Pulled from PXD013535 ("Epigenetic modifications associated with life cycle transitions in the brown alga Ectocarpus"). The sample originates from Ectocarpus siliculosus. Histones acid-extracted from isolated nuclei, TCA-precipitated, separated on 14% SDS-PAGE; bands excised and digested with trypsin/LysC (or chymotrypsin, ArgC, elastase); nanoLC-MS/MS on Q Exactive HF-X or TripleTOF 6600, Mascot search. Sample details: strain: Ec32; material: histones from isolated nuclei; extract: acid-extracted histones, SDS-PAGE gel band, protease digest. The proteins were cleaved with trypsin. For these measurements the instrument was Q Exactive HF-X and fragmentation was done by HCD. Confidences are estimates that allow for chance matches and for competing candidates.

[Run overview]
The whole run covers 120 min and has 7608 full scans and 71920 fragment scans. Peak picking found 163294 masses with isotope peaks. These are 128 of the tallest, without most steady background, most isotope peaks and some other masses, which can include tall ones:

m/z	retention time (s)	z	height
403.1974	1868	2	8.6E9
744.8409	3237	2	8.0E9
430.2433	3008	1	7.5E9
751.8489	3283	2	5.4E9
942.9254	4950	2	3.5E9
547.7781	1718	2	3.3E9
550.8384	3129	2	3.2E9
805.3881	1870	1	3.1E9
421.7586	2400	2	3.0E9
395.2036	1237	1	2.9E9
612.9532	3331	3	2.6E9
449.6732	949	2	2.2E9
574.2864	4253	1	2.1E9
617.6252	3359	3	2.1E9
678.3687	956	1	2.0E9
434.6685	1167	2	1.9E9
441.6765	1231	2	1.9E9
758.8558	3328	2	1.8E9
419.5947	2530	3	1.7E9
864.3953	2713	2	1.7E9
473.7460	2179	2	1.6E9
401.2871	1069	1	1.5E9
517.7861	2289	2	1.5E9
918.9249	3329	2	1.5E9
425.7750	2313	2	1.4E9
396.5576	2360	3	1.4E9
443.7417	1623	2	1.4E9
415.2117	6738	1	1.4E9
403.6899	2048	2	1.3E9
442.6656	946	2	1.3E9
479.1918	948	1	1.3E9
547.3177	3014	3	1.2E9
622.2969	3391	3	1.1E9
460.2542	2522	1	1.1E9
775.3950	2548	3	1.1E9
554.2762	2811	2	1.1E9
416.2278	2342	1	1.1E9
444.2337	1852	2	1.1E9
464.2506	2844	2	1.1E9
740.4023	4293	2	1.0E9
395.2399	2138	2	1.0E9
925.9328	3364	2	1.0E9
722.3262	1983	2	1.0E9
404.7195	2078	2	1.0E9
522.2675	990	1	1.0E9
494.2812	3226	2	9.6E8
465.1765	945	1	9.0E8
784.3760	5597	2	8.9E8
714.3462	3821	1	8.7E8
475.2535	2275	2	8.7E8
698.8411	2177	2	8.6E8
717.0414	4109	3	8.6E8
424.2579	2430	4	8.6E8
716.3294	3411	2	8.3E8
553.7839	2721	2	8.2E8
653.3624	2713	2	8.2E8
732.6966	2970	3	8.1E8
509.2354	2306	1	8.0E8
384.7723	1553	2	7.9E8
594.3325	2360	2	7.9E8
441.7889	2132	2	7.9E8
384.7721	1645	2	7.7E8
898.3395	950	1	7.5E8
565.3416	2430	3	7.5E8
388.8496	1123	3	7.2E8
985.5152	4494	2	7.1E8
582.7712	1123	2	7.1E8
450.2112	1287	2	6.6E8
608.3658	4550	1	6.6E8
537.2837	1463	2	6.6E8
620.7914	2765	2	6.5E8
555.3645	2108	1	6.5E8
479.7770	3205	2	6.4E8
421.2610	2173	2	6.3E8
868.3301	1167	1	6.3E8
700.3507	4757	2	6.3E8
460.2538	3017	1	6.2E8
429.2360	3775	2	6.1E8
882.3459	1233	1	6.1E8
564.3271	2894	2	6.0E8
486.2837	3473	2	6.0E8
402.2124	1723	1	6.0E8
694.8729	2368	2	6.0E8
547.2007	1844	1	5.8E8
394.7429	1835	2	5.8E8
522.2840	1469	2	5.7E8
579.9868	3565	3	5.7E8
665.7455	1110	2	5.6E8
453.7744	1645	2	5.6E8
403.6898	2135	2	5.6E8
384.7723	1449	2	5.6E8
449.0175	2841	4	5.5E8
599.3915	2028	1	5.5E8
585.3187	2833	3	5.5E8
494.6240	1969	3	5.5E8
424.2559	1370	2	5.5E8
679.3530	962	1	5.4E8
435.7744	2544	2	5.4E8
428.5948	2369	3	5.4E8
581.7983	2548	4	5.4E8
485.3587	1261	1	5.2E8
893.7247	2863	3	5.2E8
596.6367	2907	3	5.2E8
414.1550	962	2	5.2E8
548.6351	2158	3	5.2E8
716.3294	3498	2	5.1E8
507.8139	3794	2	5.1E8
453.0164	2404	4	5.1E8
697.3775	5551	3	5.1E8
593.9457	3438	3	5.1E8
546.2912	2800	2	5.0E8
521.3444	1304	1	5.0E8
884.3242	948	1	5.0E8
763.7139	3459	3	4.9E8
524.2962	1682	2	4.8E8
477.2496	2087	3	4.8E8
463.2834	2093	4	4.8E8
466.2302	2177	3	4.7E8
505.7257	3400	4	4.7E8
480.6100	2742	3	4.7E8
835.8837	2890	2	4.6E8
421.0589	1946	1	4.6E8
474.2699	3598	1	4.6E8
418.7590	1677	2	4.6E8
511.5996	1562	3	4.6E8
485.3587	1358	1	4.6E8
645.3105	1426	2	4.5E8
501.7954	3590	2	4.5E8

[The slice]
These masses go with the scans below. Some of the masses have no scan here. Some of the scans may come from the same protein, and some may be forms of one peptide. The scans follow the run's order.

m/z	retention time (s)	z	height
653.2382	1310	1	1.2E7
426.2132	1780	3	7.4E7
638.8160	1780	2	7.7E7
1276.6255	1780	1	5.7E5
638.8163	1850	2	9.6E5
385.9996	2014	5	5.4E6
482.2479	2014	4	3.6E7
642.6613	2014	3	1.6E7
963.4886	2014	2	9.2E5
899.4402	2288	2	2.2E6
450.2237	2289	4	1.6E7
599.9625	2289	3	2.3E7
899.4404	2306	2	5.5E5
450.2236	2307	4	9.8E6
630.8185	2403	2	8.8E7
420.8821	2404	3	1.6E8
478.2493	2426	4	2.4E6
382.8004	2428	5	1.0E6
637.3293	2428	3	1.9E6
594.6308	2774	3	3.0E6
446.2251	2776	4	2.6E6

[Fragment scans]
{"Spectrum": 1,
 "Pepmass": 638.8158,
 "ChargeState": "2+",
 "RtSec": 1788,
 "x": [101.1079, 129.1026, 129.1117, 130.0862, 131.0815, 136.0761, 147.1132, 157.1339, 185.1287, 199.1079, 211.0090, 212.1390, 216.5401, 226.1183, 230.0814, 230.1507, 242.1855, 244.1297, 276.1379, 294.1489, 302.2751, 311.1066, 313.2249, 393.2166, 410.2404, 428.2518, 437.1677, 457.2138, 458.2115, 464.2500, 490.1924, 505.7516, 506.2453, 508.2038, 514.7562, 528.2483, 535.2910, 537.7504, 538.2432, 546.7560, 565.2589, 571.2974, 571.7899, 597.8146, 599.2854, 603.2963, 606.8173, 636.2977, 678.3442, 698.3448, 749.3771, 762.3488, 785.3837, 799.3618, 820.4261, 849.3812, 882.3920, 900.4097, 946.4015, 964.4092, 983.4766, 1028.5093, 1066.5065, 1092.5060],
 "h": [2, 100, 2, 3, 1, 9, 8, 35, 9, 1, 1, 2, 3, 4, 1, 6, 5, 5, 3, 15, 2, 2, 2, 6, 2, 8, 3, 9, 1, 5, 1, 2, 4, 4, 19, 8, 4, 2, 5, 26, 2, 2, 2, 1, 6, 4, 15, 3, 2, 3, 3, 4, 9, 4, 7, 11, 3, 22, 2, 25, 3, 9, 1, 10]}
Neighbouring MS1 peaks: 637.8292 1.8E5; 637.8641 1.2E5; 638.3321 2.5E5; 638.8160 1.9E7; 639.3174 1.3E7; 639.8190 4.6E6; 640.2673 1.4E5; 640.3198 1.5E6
Best candidate: ALKDSYAAYM[+15.9949]K
Assignment confidence: very strong
From: Imm downregulated 23 (Esi_0085_0010, D7G7Q2)
Matched peaks: K immonium = 101.1079, y1-H2O = 129.1026, y1-NH3 = 130.0862, Y immonium = 136.0761, y1 = 147.1132, a2 = 157.1339, b2 = 185.1287, y2-CH4SO = 230.1507, internal LK = 242.1855, internal KD = 244.1297, y2-H2O = 276.1379, y2 = 294.1489, internal YM[+15.9949] = 311.1066, b3 = 313.2249, y3-CH4SO = 393.2166, b4-H2O = 410.2404, b4 = 428.2518, internal DSYA = 437.1677, y3 = 457.2138, y4-CH4SO = 464.2500, y9-CH4SO(2+) = 514.7562, y4 = 528.2483, y5-CH4SO = 535.2910, y9-H2O(2+) = 537.7504, y9-NH3(2+) = 538.2432, y9(2+) = 546.7560, y10-CH4SO(2+) = 571.2974, y5 = 599.2854, y10(2+) = 603.2963, parent-CH4SO(2+) = 606.8173, b6 = 678.3442, b7 = 749.3771, y6 = 762.3488, y7-CH4SO = 785.3837, b8 = 820.4261, y7 = 849.3812, y8-CH4SO = 900.4097, y8-H2O = 946.4015, y8 = 964.4092, b9 = 983.4766, y9-CH4SO = 1028.5093, y9 = 1092.5060

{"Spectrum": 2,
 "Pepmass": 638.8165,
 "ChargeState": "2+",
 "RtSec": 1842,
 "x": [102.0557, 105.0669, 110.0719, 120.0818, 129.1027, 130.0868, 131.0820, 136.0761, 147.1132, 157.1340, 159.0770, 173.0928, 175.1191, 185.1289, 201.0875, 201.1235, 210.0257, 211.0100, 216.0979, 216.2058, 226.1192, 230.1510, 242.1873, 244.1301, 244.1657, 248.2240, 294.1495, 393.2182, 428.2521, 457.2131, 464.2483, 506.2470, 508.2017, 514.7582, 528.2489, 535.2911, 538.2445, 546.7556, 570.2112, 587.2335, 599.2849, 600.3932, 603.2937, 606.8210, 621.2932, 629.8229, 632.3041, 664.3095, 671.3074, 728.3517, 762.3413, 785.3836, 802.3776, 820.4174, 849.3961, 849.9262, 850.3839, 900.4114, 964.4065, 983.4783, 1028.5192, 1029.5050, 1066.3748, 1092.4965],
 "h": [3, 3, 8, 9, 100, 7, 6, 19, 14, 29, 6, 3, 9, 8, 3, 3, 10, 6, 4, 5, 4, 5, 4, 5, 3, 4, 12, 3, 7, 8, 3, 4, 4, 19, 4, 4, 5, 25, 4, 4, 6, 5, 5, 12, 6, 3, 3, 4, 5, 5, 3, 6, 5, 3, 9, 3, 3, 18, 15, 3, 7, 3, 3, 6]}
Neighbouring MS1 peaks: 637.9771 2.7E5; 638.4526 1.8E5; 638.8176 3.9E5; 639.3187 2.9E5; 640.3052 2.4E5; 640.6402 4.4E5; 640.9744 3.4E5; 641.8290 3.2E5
Same precursor as scan 1. The peaks in common include scan 1's y4, y5, y6, y7, y8, y9, y9(2+) and y10(2+).
Best candidate: ALKDSYAAYM[+15.9949]K
Assignment confidence: very strong
From: Imm downregulated 23 (Esi_0085_0010, D7G7Q2)
Matched peaks: y1-H2O = 129.1027, y1-NH3 = 130.0868, Y immonium = 136.0761, y1 = 147.1132, a2 = 157.1340, b2 = 185.1289, y2-CH4SO = 230.1510, y2 = 294.1495, b4 = 428.2521, y3 = 457.2131, y4-CH4SO = 464.2483, y9-CH4SO(2+) = 514.7582, y4 = 528.2489, y5-CH4SO = 535.2911, y9-NH3(2+) = 538.2445, y9(2+) = 546.7556, y5 = 599.2849, y10(2+) = 603.2937, parent-CH4SO(2+) = 606.8210, parent-H2O(2+) = 629.8229, y6 = 762.3413, y7-CH4SO = 785.3836, b8 = 820.4174, y7 = 849.3961, y8-CH4SO = 900.4114, y8 = 964.4065, b9 = 983.4783, y9 = 1092.4965

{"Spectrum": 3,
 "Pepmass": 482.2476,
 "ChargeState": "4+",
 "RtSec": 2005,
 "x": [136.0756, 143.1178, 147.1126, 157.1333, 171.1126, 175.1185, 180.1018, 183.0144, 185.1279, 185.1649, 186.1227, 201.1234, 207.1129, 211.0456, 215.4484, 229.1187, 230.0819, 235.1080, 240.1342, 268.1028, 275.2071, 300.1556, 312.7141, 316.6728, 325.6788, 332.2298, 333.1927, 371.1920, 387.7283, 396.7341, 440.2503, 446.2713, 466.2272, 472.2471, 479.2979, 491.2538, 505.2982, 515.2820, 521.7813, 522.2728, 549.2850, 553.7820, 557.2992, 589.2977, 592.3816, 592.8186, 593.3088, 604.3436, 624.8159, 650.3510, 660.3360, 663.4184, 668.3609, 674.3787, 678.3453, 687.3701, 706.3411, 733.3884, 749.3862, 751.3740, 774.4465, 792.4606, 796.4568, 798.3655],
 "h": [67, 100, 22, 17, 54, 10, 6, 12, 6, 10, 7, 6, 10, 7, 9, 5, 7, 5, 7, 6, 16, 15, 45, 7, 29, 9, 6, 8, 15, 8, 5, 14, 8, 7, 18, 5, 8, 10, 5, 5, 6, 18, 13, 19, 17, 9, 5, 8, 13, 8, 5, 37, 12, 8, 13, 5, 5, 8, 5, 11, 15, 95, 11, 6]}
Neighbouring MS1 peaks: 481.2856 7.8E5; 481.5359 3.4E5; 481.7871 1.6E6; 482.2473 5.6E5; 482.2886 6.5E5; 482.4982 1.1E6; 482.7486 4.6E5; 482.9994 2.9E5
Relative to scan 1, the neutral mass is about 649.34 Da heavier. Shared peaks include that scan's b2, b6, b7 and y1.
Best candidate: ALKDSYAAYM[+15.9949]KYTEKK
Assignment confidence: very strong
From: Imm downregulated 23 (Esi_0085_0010, D7G7Q2)
Matched peaks: Y immonium = 136.0756, y1 = 147.1126, a2 = 157.1333, b2 = 185.1279, y2 = 275.2071, y5-H2O(2+) = 325.6788, y7-CH4SO(2+) = 440.2503, y7(2+) = 472.2471, y4 = 505.2982, b5 = 515.2820, y8-CH4SO(2+) = 521.7813, y8(2+) = 553.7820, y9-CH4SO(2+) = 557.2992, y9(2+) = 589.2977, y10-CH4SO(2+) = 592.8186, y10(2+) = 624.8159, y5-H2O = 650.3510, b6-H2O = 660.3360, y5 = 668.3609, b6 = 678.3453, y11(2+) = 706.3411, b7 = 749.3862, y6 = 796.4568, y13-H2O(2+) = 798.3655

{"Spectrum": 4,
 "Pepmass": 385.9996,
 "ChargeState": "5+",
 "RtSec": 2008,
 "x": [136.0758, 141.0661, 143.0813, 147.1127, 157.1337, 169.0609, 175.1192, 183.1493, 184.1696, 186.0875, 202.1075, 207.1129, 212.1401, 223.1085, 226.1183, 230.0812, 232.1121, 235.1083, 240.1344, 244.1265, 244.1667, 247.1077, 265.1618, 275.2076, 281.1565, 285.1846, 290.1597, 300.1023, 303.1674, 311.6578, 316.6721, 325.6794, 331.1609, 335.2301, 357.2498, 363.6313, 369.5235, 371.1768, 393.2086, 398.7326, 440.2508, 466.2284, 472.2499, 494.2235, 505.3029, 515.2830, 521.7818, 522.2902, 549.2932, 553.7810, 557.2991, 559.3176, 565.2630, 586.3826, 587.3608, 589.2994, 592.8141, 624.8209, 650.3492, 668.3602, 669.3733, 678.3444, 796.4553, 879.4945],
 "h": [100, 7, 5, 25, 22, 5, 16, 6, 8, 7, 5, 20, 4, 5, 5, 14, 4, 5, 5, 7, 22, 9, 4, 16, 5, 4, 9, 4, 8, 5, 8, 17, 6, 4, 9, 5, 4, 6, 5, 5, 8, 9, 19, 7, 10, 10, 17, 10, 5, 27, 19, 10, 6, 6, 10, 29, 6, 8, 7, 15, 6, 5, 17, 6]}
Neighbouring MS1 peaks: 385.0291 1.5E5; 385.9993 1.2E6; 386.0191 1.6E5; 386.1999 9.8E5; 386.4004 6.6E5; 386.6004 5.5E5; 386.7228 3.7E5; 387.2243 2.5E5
Same neutral mass as scan 3, in a different charge state and at about the same time. The peaks in common include scan 3's y2, y4, y5, y6, y7(2+), y8(2+), y9(2+) and y10(2+).
Best candidate: ALKDSYAAYM[+15.9949]KYTEKK
Assignment confidence: very strong
From: Imm downregulated 23 (Esi_0085_0010, D7G7Q2)
Matched peaks: Y immonium = 136.0758, internal AA = 143.0813, y1 = 147.1127, a2 = 157.1337, internal YA-CO = 207.1129, internal YA = 235.1083, y2 = 275.2076, y5-H2O(2+) = 325.6794, b6-NH3(2+) = 331.1609, y8(3+) = 369.5235, y6(2+) = 398.7326, y7-CH4SO(2+) = 440.2508, y7(2+) = 472.2499, internal KDSY = 494.2235, y4 = 505.3029, b5 = 515.2830, y8-CH4SO(2+) = 521.7818, y8(2+) = 553.7810, y9-CH4SO(2+) = 557.2991, y9(2+) = 589.2994, y10(2+) = 624.8209, y5-H2O = 650.3492, y5 = 668.3602, b6 = 678.3444, y6 = 796.4553, y7-CH4SO = 879.4945

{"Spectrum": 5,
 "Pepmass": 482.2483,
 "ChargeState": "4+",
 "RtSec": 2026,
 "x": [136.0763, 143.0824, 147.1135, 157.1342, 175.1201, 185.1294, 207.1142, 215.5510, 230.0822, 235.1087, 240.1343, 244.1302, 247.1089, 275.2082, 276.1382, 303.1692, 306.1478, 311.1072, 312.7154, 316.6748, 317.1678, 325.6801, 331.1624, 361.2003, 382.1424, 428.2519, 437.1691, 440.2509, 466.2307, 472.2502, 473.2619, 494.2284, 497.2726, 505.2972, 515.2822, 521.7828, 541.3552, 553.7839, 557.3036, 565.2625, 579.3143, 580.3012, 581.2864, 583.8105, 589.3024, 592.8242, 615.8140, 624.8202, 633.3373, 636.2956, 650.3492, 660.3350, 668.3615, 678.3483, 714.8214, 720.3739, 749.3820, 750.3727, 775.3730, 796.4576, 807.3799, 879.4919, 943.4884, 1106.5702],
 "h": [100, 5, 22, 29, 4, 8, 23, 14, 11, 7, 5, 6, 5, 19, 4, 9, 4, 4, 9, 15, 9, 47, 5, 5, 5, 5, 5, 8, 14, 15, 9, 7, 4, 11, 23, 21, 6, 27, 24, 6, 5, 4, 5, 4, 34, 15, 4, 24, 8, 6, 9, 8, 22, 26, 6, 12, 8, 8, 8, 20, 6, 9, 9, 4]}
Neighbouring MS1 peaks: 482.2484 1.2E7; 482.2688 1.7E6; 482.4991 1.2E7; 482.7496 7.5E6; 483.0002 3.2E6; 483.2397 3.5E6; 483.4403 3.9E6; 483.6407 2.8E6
The same neutral mass as scan 4, at another charge and at about the same time. Recurring here: scan 4's y2, y4, y5, y6, y7(2+), y8(2+), y9(2+) and y10(2+).
Best candidate: ALKDSYAAYM[+15.9949]KYTEKK
Assignment confidence: very strong
From: Imm downregulated 23 (Esi_0085_0010, D7G7Q2)
Matched peaks: Y immonium = 136.0763, internal AA = 143.0824, y1 = 147.1135, a2 = 157.1342, b2 = 185.1294, internal YA-CO = 207.1142, internal YA = 235.1087, internal KD = 244.1302, y2 = 275.2082, internal M[+15.9949]K = 276.1382, internal YAA = 306.1478, internal YM[+15.9949] = 311.1072, y5-H2O(2+) = 325.6801, b6-NH3(2+) = 331.1624, internal AYM[+15.9949] = 382.1424, b4 = 428.2519, internal DSYA = 437.1691, y7-CH4SO(2+) = 440.2509, y7(2+) = 472.2502, internal KDSY = 494.2284, b5-H2O = 497.2726, y4 = 505.2972, b5 = 515.2822, y8-CH4SO(2+) = 521.7828, y8(2+) = 553.7839, y9-CH4SO(2+) = 557.3036, y9-H2O(2+) = 580.3012, y14(3+) = 581.2864, y9(2+) = 589.3024, y10-CH4SO(2+) = 592.8242, y10-H2O(2+) = 615.8140, y10(2+) = 624.8202, y5-H2O = 650.3492, b6-H2O = 660.3350, y5 = 668.3615, b6 = 678.3483, b7 = 749.3820, y6 = 796.4576, y13(2+) = 807.3799, y7-CH4SO = 879.4919, y7 = 943.4884, y8 = 1106.5702

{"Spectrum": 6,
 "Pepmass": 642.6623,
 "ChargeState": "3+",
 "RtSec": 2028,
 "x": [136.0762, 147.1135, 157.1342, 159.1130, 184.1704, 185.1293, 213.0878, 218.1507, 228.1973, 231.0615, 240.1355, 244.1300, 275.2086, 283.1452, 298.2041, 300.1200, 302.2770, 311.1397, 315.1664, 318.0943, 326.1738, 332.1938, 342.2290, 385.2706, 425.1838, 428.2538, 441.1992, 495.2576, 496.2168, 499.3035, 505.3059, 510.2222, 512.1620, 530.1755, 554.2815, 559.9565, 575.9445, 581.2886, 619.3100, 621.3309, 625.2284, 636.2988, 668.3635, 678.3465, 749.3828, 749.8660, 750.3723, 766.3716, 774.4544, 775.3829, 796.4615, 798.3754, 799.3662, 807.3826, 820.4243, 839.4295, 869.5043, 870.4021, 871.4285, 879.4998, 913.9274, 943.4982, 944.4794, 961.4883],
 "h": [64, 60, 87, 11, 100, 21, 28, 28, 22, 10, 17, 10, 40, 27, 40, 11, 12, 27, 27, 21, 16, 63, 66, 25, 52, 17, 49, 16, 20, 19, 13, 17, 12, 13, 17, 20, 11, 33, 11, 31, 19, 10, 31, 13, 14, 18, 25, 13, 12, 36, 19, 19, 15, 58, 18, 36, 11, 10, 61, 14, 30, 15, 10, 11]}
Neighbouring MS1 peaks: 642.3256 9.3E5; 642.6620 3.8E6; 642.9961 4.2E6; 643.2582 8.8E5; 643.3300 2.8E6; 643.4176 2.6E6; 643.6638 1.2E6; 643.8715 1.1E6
The same neutral mass as scan 5, in a different charge state and at about the same time. The peaks in common include that scan's y1, y2, y4, y5, y6, y7, y13(2+) and y14(3+).
Best candidate: ALKDSYAAYM[+15.9949]KYTEKK
Assignment confidence: very strong
From: Imm downregulated 23 (Esi_0085_0010, D7G7Q2)
Matched peaks: Y immonium = 136.0762, y1 = 147.1135, a2 = 157.1342, b2 = 185.1293, y2 = 275.2086, y5-NH3(2+) = 326.1738, b4 = 428.2538, y4 = 505.3059, y14(3+) = 581.2886, parent-CH4SO(3+) = 621.3309, y5 = 668.3635, b6 = 678.3465, b7 = 749.3828, y12(2+) = 749.8660, y12(2+)+i = 750.3723, y13-CH4SO(2+) = 775.3829, y6 = 796.4615, y13-H2O(2+) = 798.3754, y13(2+) = 807.3826, b8 = 820.4243, y14-CH4SO(2+) = 839.4295, y14(2+) = 871.4285, y7-CH4SO = 879.4998, y7 = 943.4982

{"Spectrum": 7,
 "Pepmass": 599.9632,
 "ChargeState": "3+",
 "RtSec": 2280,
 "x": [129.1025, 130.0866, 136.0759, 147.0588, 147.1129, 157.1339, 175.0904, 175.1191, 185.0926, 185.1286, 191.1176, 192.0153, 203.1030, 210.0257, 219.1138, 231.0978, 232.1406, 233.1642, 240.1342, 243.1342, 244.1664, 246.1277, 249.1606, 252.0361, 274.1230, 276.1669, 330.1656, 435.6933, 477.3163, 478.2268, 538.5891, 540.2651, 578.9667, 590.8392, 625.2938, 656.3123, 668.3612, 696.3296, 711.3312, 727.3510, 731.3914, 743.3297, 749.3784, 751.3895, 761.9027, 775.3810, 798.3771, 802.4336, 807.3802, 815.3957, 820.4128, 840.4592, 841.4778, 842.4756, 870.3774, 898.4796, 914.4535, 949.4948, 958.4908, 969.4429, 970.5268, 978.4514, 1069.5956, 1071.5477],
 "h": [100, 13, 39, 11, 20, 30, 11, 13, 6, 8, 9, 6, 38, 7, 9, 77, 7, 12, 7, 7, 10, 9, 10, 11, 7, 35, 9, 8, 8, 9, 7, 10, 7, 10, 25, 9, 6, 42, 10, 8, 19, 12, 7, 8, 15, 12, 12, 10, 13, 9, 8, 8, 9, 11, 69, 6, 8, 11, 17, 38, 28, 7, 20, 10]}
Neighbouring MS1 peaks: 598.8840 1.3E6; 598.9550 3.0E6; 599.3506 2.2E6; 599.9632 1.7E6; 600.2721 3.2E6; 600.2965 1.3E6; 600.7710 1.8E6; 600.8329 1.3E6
Against scan 3, this peptide measures about 128.09 Da lighter. Recurring here: that scan's b2, b7 and y1. Moved by the same mass: scan 3's y5 to 540.2651 (y4 here), y6 to 668.3612 (y5 here).
Best candidate: ALKDSYAAYM[+15.9949]KYTEK
Assignment confidence: very strong
From: Imm downregulated 23 (Esi_0085_0010, D7G7Q2)
Matched peaks: y1-H2O = 129.1025, y1-NH3 = 130.0866, Y immonium = 136.0759, y1 = 147.1129, a2 = 157.1339, b2 = 185.1286, y13(3+) = 538.5891, y4 = 540.2651, y5 = 668.3612, b12(2+) = 711.3312, y12(2+) = 743.3297, b7 = 749.3784, y13-CH4SO(2+) = 775.3810, y6-NH3 = 798.3771, y13(2+) = 807.3802, y6 = 815.3957, b8 = 820.4128, y7-CH4SO = 914.4535, y7 = 978.4514

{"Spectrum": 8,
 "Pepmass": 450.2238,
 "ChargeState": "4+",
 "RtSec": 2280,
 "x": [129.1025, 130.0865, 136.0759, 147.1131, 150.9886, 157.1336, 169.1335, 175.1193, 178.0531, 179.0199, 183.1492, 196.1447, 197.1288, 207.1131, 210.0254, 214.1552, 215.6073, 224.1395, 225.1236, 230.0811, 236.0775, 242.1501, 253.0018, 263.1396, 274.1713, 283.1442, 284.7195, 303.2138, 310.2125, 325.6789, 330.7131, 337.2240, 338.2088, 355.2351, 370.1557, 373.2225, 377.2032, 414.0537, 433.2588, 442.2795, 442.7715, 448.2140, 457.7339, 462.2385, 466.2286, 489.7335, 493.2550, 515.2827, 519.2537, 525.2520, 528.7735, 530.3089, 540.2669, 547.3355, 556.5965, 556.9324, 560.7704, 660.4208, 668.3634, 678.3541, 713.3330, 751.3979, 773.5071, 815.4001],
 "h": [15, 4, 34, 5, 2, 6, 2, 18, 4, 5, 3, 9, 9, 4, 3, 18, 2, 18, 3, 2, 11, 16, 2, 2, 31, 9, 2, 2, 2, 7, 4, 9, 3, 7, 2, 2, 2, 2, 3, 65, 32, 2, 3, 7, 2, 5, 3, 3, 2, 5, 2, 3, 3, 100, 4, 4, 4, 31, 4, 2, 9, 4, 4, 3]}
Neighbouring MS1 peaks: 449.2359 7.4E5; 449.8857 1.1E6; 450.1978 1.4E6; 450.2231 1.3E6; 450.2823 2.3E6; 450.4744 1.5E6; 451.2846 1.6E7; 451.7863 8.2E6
The same neutral mass as scan 7, at another charge and at about the same time. Shared peaks include scan 7's y1, y4, y5 and y6.
Best candidate: ALKDSYAAYM[+15.9949]KYTEK
Assignment confidence: strong
From: Imm downregulated 23 (Esi_0085_0010, D7G7Q2)
Matched peaks: y1-H2O = 129.1025, y1-NH3 = 130.0865, Y immonium = 136.0759, y1 = 147.1131, a2 = 157.1336, y5-H2O(2+) = 325.6789, y3 = 377.2032, y7-CH4SO(2+) = 457.7339, y7(2+) = 489.7335, y8-CH4SO(2+) = 493.2550, b5 = 515.2827, y8(2+) = 525.2520, y9-CH4SO(2+) = 528.7735, y4 = 540.2669, y9(2+) = 560.7704, y5 = 668.3634, y6-CH4SO = 751.3979, y6 = 815.4001

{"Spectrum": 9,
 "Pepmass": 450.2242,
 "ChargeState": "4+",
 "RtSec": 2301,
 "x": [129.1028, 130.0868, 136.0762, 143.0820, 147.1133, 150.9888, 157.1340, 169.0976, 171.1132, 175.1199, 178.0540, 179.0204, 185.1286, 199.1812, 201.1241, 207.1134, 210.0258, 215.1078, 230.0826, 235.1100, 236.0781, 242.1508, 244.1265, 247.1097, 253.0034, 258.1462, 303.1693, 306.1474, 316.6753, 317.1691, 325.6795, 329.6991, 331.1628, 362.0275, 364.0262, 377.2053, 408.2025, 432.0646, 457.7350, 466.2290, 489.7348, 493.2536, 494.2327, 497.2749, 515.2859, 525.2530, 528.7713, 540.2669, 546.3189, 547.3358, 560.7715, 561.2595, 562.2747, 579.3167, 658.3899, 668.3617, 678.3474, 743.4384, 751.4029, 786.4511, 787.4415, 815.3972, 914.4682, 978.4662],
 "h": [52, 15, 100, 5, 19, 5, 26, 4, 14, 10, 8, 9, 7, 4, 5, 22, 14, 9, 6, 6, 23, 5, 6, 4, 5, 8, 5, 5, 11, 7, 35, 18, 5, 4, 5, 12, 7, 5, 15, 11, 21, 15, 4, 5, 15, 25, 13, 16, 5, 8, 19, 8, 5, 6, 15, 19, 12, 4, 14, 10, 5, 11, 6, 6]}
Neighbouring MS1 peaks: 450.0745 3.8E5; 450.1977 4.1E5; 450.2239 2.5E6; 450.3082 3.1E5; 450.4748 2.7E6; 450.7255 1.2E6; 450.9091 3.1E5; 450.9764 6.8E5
Same neutral mass as scan 7, in a different charge state and at about the same time. The peaks in common include scan 7's b2, y1, y4, y5, y6 and y7.
Best candidate: ALKDSYAAYM[+15.9949]KYTEK
Assignment confidence: very strong
From: Imm downregulated 23 (Esi_0085_0010, D7G7Q2)
Matched peaks: y1-H2O = 129.1028, y1-NH3 = 130.0868, Y immonium = 136.0762, internal AA = 143.0820, y1 = 147.1133, a2 = 157.1340, b2 = 185.1286, internal YA-CO = 207.1134, internal YA = 235.1100, b5(2+) = 258.1462, internal YAA = 306.1474, y5-H2O(2+) = 325.6795, b6-NH3(2+) = 331.1628, y3 = 377.2053, y6(2+) = 408.2025, y7-CH4SO(2+) = 457.7350, y7(2+) = 489.7348, y8-CH4SO(2+) = 493.2536, b5-H2O = 497.2749, b5 = 515.2859, y8(2+) = 525.2530, y9-CH4SO(2+) = 528.7713, y4 = 540.2669, y9(2+) = 560.7715, y5 = 668.3617, b6 = 678.3474, y6-CH4SO = 751.4029, y6 = 815.3972, y7-CH4SO = 914.4682, y7 = 978.4662

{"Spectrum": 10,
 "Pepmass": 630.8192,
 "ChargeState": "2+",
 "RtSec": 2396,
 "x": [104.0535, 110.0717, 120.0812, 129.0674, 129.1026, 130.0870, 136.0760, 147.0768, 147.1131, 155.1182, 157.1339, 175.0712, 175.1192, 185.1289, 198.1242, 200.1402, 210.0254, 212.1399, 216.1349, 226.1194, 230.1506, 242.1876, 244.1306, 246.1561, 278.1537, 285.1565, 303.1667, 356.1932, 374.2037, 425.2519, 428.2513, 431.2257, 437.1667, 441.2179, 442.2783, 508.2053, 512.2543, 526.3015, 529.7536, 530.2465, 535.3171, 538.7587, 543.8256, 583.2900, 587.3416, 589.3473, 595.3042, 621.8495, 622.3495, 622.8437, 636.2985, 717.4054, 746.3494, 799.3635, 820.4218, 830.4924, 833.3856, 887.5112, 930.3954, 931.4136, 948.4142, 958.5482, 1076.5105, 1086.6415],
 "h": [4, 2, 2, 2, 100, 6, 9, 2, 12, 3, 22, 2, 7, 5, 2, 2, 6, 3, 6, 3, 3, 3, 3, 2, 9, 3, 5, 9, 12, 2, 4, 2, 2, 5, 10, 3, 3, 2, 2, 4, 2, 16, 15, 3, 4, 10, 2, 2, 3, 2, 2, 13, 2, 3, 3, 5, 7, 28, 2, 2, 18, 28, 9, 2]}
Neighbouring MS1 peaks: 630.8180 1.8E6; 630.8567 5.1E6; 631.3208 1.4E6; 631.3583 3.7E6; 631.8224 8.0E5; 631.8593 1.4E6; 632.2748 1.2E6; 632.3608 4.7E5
Compared with scan 1, this peptide measures about 15.99 Da lighter. Recurring here: that scan's b2, b4, b8 and y1. Shifted by that mass: scan 1's y2 to 278.1537, y3 to 441.2179, y4 to 512.2543, y5 to 583.2900, y6 to 746.3494.
Best candidate: ALKDSYAAYMK
Assignment confidence: very strong
From: Imm downregulated 23 (Esi_0085_0010, D7G7Q2)
Matched peaks: M immonium = 104.0535, y1-H2O = 129.1026, y1-NH3 = 130.0870, Y immonium = 136.0760, y1 = 147.1131, a2 = 157.1339, b2 = 185.1289, y2 = 278.1537, b4 = 428.2513, internal DSYA = 437.1667, y3 = 441.2179, y4 = 512.2543, y9-H2O(2+) = 529.7536, y9-NH3(2+) = 530.2465, y9(2+) = 538.7587, y5 = 583.2900, y10(2+) = 595.3042, y6 = 746.3494, b8 = 820.4218, y7 = 833.3856, y8-H2O = 930.3954, y8 = 948.4142, y9 = 1076.5105

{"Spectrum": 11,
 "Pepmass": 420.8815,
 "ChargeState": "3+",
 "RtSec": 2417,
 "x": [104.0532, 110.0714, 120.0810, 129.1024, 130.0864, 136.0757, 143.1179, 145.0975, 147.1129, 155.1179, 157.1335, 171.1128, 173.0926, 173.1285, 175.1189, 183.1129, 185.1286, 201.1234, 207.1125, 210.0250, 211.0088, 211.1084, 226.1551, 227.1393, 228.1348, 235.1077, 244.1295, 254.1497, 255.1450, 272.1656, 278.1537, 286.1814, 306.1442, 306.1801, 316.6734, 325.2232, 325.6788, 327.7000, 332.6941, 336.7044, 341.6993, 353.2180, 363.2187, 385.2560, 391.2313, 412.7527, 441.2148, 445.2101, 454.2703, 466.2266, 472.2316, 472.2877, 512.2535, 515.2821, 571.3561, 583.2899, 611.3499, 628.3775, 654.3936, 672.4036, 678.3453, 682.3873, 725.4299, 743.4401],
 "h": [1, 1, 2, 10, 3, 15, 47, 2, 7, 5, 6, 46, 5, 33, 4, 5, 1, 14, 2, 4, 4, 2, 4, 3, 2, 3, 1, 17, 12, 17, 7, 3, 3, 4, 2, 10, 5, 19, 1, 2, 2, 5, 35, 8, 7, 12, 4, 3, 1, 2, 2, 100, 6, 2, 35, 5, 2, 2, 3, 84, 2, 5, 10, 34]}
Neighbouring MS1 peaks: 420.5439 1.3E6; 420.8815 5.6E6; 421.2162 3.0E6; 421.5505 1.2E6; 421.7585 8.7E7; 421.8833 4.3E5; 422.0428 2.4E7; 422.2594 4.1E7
Same neutral mass as scan 10, in a different charge state and at about the same time. Shared peaks include that scan's b2, y1, y2, y3, y4 and y5.
Best candidate: ALKDSYAAYMK
Assignment confidence: strong
From: Imm downregulated 23 (Esi_0085_0010, D7G7Q2)
Matched peaks: M immonium = 104.0532, y1-H2O = 129.1024, y1-NH3 = 130.0864, Y immonium = 136.0757, y1 = 147.1129, a2 = 157.1335, b2 = 185.1286, y2 = 278.1537, y3 = 441.2148, y4 = 512.2535, b5 = 515.2821, y5 = 583.2899, b6 = 678.3453
Apparently also in the isolation window: VATVSLPR [z=2] - b2 = 171.1128, y1 = 175.1189, y3 = 385.2560, y4 = 472.2877, y5 = 571.3561, y6 = 672.4036, y7 = 743.4401

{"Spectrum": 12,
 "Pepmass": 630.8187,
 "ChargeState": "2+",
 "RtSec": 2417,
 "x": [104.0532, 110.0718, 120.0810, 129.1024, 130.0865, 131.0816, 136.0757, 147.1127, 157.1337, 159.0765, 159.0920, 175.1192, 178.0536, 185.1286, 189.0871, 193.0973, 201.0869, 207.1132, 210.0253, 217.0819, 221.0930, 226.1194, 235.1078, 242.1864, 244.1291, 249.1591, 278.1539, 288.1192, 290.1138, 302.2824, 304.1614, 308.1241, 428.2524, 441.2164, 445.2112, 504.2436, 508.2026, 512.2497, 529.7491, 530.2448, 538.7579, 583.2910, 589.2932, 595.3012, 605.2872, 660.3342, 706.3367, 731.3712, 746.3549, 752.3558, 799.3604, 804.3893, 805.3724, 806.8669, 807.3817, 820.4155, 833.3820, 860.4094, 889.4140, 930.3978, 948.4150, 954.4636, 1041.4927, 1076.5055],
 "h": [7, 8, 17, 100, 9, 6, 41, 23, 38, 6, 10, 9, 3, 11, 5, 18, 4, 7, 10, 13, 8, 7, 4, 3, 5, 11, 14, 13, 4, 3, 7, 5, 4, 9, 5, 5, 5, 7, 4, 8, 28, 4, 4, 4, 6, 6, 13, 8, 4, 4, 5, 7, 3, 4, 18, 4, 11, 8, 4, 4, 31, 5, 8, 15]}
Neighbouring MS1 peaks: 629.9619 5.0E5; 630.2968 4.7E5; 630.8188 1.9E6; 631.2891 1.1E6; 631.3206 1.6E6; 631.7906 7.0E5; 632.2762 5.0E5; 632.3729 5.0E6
Same neutral mass as scan 11, in a different charge state and at about the same time. The peaks in common include that scan's b2, y1, y2, y3, y4 and y5.
Best candidate: ALKDSYAAYMK
Assignment confidence: very strong
From: Imm downregulated 23 (Esi_0085_0010, D7G7Q2)
Matched peaks: M immonium = 104.0532, y1-H2O = 129.1024, y1-NH3 = 130.0865, Y immonium = 136.0757, y1 = 147.1127, a2 = 157.1337, b2 = 185.1286, internal YA-CO = 207.1132, internal YA = 235.1078, internal LK = 242.1864, internal KD = 244.1291, y2 = 278.1539, b4 = 428.2524, y3 = 441.2164, y4 = 512.2497, y9-H2O(2+) = 529.7491, y9-NH3(2+) = 530.2448, y9(2+) = 538.7579, y5 = 583.2910, y10(2+) = 595.3012, b6-H2O = 660.3342, b7-H2O = 731.3712, y6 = 746.3549, b8 = 820.4155, y7 = 833.3820, y8-H2O = 930.3978, y8 = 948.4150, y9 = 1076.5055

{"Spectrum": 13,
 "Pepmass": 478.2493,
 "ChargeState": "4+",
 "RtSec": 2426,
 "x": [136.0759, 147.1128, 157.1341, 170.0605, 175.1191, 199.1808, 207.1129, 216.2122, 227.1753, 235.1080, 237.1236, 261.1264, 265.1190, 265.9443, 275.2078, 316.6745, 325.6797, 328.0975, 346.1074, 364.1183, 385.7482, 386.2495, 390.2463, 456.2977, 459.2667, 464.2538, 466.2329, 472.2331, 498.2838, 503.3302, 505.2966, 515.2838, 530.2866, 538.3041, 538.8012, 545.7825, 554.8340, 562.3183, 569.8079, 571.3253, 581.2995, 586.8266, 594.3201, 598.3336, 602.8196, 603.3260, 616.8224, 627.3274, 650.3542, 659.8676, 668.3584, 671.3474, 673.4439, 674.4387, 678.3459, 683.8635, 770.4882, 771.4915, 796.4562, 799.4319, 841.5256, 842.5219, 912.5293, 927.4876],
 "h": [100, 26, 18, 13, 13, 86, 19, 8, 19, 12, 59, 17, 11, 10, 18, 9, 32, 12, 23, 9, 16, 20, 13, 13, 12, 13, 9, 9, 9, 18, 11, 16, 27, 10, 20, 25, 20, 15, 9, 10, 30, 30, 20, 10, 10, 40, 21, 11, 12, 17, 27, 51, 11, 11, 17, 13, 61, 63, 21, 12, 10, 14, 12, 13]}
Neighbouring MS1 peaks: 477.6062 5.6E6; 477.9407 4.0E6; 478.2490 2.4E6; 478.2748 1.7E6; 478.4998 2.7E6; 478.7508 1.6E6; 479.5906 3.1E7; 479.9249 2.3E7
Compared with scan 3, this peptide measures about 15.99 Da lighter. Recurring here: that scan's b5, b6, y1, y2, y4, y5 and y6. Moved by the same mass, divided by the ion's charge: scan 3's y7(2+) to 464.2538, y8(2+) to 545.7825, y9(2+) to 581.2995, y10(2+) to 616.8224.
Best candidate: ALKDSYAAYMKYTEKK
Assignment confidence: very strong
From: Imm downregulated 23 (Esi_0085_0010, D7G7Q2)
Matched peaks: Y immonium = 136.0759, y1 = 147.1128, a2 = 157.1341, y2 = 275.2078, y5-H2O(2+) = 325.6797, y7(2+) = 464.2538, y4 = 505.2966, b5 = 515.2838, y8(2+) = 545.7825, y9(2+) = 581.2995, y10(2+) = 616.8224, y5-H2O = 650.3542, y5 = 668.3584, b6 = 678.3459, y6 = 796.4562, y7 = 927.4876

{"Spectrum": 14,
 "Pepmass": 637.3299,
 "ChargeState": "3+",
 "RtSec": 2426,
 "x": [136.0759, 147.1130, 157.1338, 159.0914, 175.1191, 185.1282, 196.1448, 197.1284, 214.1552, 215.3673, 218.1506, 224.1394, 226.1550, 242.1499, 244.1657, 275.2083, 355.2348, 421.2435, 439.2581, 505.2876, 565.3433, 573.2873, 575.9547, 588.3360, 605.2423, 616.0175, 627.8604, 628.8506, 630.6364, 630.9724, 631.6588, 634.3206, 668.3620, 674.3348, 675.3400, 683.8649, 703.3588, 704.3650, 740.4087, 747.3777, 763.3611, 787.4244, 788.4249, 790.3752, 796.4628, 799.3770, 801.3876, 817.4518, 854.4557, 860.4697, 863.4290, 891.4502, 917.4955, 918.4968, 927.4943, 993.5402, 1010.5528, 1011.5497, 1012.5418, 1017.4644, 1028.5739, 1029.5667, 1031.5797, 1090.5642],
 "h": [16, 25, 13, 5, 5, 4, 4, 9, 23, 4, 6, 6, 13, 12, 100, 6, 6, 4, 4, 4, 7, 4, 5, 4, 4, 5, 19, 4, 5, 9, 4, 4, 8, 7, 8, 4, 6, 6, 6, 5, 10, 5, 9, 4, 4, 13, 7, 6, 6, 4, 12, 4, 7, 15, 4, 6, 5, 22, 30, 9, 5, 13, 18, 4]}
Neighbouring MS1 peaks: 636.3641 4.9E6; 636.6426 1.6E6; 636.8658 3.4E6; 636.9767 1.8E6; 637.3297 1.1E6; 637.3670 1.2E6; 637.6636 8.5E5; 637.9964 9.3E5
The same neutral mass as scan 13, in a different charge state and at about the same time. The peaks in common include scan 13's y1, y2, y5, y6 and y7.
Best candidate: ALKDSYAAYMKYTEKK
Assignment confidence: very strong
From: Imm downregulated 23 (Esi_0085_0010, D7G7Q2)
Matched peaks: Y immonium = 136.0759, y1 = 147.1130, a2 = 157.1338, b2 = 185.1282, y2 = 275.2083, y14(3+) = 575.9547, parent-NH3(3+) = 631.6588, y5 = 668.3620, y13-H2O(2+) = 790.3752, y6 = 796.4628, y13(2+) = 799.3770, y14(2+) = 863.4290, y7 = 927.4943, y8 = 1090.5642
Apparently also in the isolation window: QLLTLDTKDPK [z=2] - b2 = 242.1499, y2 = 244.1657, b3 = 355.2348, y5 = 588.3360, y6 = 703.3588, y8 = 917.4955

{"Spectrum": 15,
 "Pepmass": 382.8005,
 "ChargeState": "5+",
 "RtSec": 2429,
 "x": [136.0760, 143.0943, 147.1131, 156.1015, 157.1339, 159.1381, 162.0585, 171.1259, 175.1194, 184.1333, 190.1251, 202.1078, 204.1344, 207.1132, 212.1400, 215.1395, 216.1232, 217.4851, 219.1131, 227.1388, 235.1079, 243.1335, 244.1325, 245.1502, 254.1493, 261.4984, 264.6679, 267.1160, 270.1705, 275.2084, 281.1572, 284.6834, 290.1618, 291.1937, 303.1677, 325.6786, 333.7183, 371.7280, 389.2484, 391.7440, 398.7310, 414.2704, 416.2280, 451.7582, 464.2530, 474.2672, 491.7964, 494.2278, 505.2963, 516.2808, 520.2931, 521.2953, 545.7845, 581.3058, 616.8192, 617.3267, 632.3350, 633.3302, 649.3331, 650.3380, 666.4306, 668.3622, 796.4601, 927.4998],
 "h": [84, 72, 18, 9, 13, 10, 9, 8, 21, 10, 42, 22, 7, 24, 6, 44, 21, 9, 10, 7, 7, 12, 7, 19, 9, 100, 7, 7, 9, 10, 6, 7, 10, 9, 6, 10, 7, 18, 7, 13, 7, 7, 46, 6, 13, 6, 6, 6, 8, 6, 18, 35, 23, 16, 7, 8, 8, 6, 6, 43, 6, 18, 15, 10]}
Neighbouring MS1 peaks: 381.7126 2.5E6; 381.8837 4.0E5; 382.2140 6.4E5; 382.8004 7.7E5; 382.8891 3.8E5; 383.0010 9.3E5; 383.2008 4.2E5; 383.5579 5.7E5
The same neutral mass as scan 14, at another charge and at about the same time. Recurring here: that scan's y1, y2, y5, y6 and y7.
Best candidate: ALKDSYAAYMKYTEKK
Assignment confidence: very strong
From: Imm downregulated 23 (Esi_0085_0010, D7G7Q2)
Matched peaks: Y immonium = 136.0760, y1 = 147.1131, a2 = 157.1339, y2 = 275.2084, y5-H2O(2+) = 325.6786, y6(2+) = 398.7310, y7(2+) = 464.2530, internal KDSY = 494.2278, y4 = 505.2963, y8(2+) = 545.7845, y9(2+) = 581.3058, y10(2+) = 616.8192, y10(2+)+i = 617.3267, y5 = 668.3622, y6 = 796.4601, y7 = 927.4998

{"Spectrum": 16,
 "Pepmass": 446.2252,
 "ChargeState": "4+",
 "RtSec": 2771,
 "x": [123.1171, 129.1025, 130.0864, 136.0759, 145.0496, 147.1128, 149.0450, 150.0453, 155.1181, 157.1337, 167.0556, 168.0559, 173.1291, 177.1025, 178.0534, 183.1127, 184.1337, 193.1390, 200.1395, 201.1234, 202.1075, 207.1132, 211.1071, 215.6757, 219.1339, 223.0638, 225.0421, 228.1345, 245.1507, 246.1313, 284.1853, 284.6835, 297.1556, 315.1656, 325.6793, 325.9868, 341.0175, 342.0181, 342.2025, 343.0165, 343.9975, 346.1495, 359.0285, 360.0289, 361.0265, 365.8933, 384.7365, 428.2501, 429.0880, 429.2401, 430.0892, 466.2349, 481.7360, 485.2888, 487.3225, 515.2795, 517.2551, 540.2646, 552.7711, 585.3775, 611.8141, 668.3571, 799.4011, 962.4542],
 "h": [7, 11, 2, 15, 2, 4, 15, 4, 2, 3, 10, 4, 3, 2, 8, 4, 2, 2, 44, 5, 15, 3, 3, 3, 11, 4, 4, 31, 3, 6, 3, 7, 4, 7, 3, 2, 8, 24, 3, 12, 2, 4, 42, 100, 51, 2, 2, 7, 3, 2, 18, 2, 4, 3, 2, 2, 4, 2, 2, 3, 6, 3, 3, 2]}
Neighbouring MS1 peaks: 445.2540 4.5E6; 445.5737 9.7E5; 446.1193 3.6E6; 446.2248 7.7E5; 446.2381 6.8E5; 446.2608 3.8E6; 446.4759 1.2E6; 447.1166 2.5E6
Relative to scan 8, this peptide measures about 15.99 Da lighter. Recurring here: that scan's b5, y1, y4 and y5. Moved by the same mass, divided by the ion's charge: that scan's y6 to 799.4011, y7(2+) to 481.7360, y8(2+) to 517.2551, y9(2+) to 552.7711.
Best candidate: ALKDSYAAYMKYTEK
Assignment confidence: strong
From: Imm downregulated 23 (Esi_0085_0010, D7G7Q2)
Matched peaks: y1-H2O = 129.1025, y1-NH3 = 130.0864, Y immonium = 136.0759, y1 = 147.1128, a2 = 157.1337, y5-H2O(2+) = 325.6793, b4 = 428.2501, y7(2+) = 481.7360, b5 = 515.2795, y8(2+) = 517.2551, y4 = 540.2646, y9(2+) = 552.7711, y5 = 668.3571, y6 = 799.4011, y7 = 962.4542

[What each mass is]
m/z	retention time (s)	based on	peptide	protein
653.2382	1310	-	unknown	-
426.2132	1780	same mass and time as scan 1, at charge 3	ALKDSYAAYM[+15.9949]K	Imm downregulated 23 (D7G7Q2)
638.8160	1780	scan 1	ALKDSYAAYM[+15.9949]K	Imm downregulated 23 (D7G7Q2)
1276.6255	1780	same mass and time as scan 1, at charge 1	ALKDSYAAYM[+15.9949]K	Imm downregulated 23 (D7G7Q2)
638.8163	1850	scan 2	ALKDSYAAYM[+15.9949]K	Imm downregulated 23 (D7G7Q2)
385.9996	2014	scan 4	ALKDSYAAYM[+15.9949]KYTEKK	Imm downregulated 23 (D7G7Q2)
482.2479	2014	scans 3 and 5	ALKDSYAAYM[+15.9949]KYTEKK	Imm downregulated 23 (D7G7Q2)
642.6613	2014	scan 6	ALKDSYAAYM[+15.9949]KYTEKK	Imm downregulated 23 (D7G7Q2)
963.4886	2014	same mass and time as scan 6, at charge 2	ALKDSYAAYM[+15.9949]KYTEKK	Imm downregulated 23 (D7G7Q2)
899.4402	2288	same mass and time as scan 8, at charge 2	ALKDSYAAYM[+15.9949]KYTEK	Imm downregulated 23 (D7G7Q2)
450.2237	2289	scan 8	ALKDSYAAYM[+15.9949]KYTEK	Imm downregulated 23 (D7G7Q2)
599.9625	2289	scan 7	ALKDSYAAYM[+15.9949]KYTEK	Imm downregulated 23 (D7G7Q2)
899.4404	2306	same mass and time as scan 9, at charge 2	ALKDSYAAYM[+15.9949]KYTEK	Imm downregulated 23 (D7G7Q2)
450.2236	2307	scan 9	ALKDSYAAYM[+15.9949]KYTEK	Imm downregulated 23 (D7G7Q2)
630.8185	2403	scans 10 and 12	ALKDSYAAYMK	Imm downregulated 23 (D7G7Q2)
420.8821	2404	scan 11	ALKDSYAAYMK	Imm downregulated 23 (D7G7Q2)
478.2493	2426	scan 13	ALKDSYAAYMKYTEKK	Imm downregulated 23 (D7G7Q2)
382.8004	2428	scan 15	ALKDSYAAYMKYTEKK	Imm downregulated 23 (D7G7Q2)
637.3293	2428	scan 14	ALKDSYAAYMKYTEKK	Imm downregulated 23 (D7G7Q2)
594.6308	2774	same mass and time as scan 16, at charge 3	ALKDSYAAYMKYTEK	Imm downregulated 23 (D7G7Q2)
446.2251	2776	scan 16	ALKDSYAAYMKYTEK	Imm downregulated 23 (D7G7Q2)

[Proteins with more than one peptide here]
- Scans 1, 2, 3, 4, 5, 6, 7, 8, 9, 10, 11, 12, 13, 14, 15 and 16: 3 peptides of Imm downregulated 23 (Esi_0085_0010, D7G7Q2). These scans cover residues 147-162 of its 192 residues.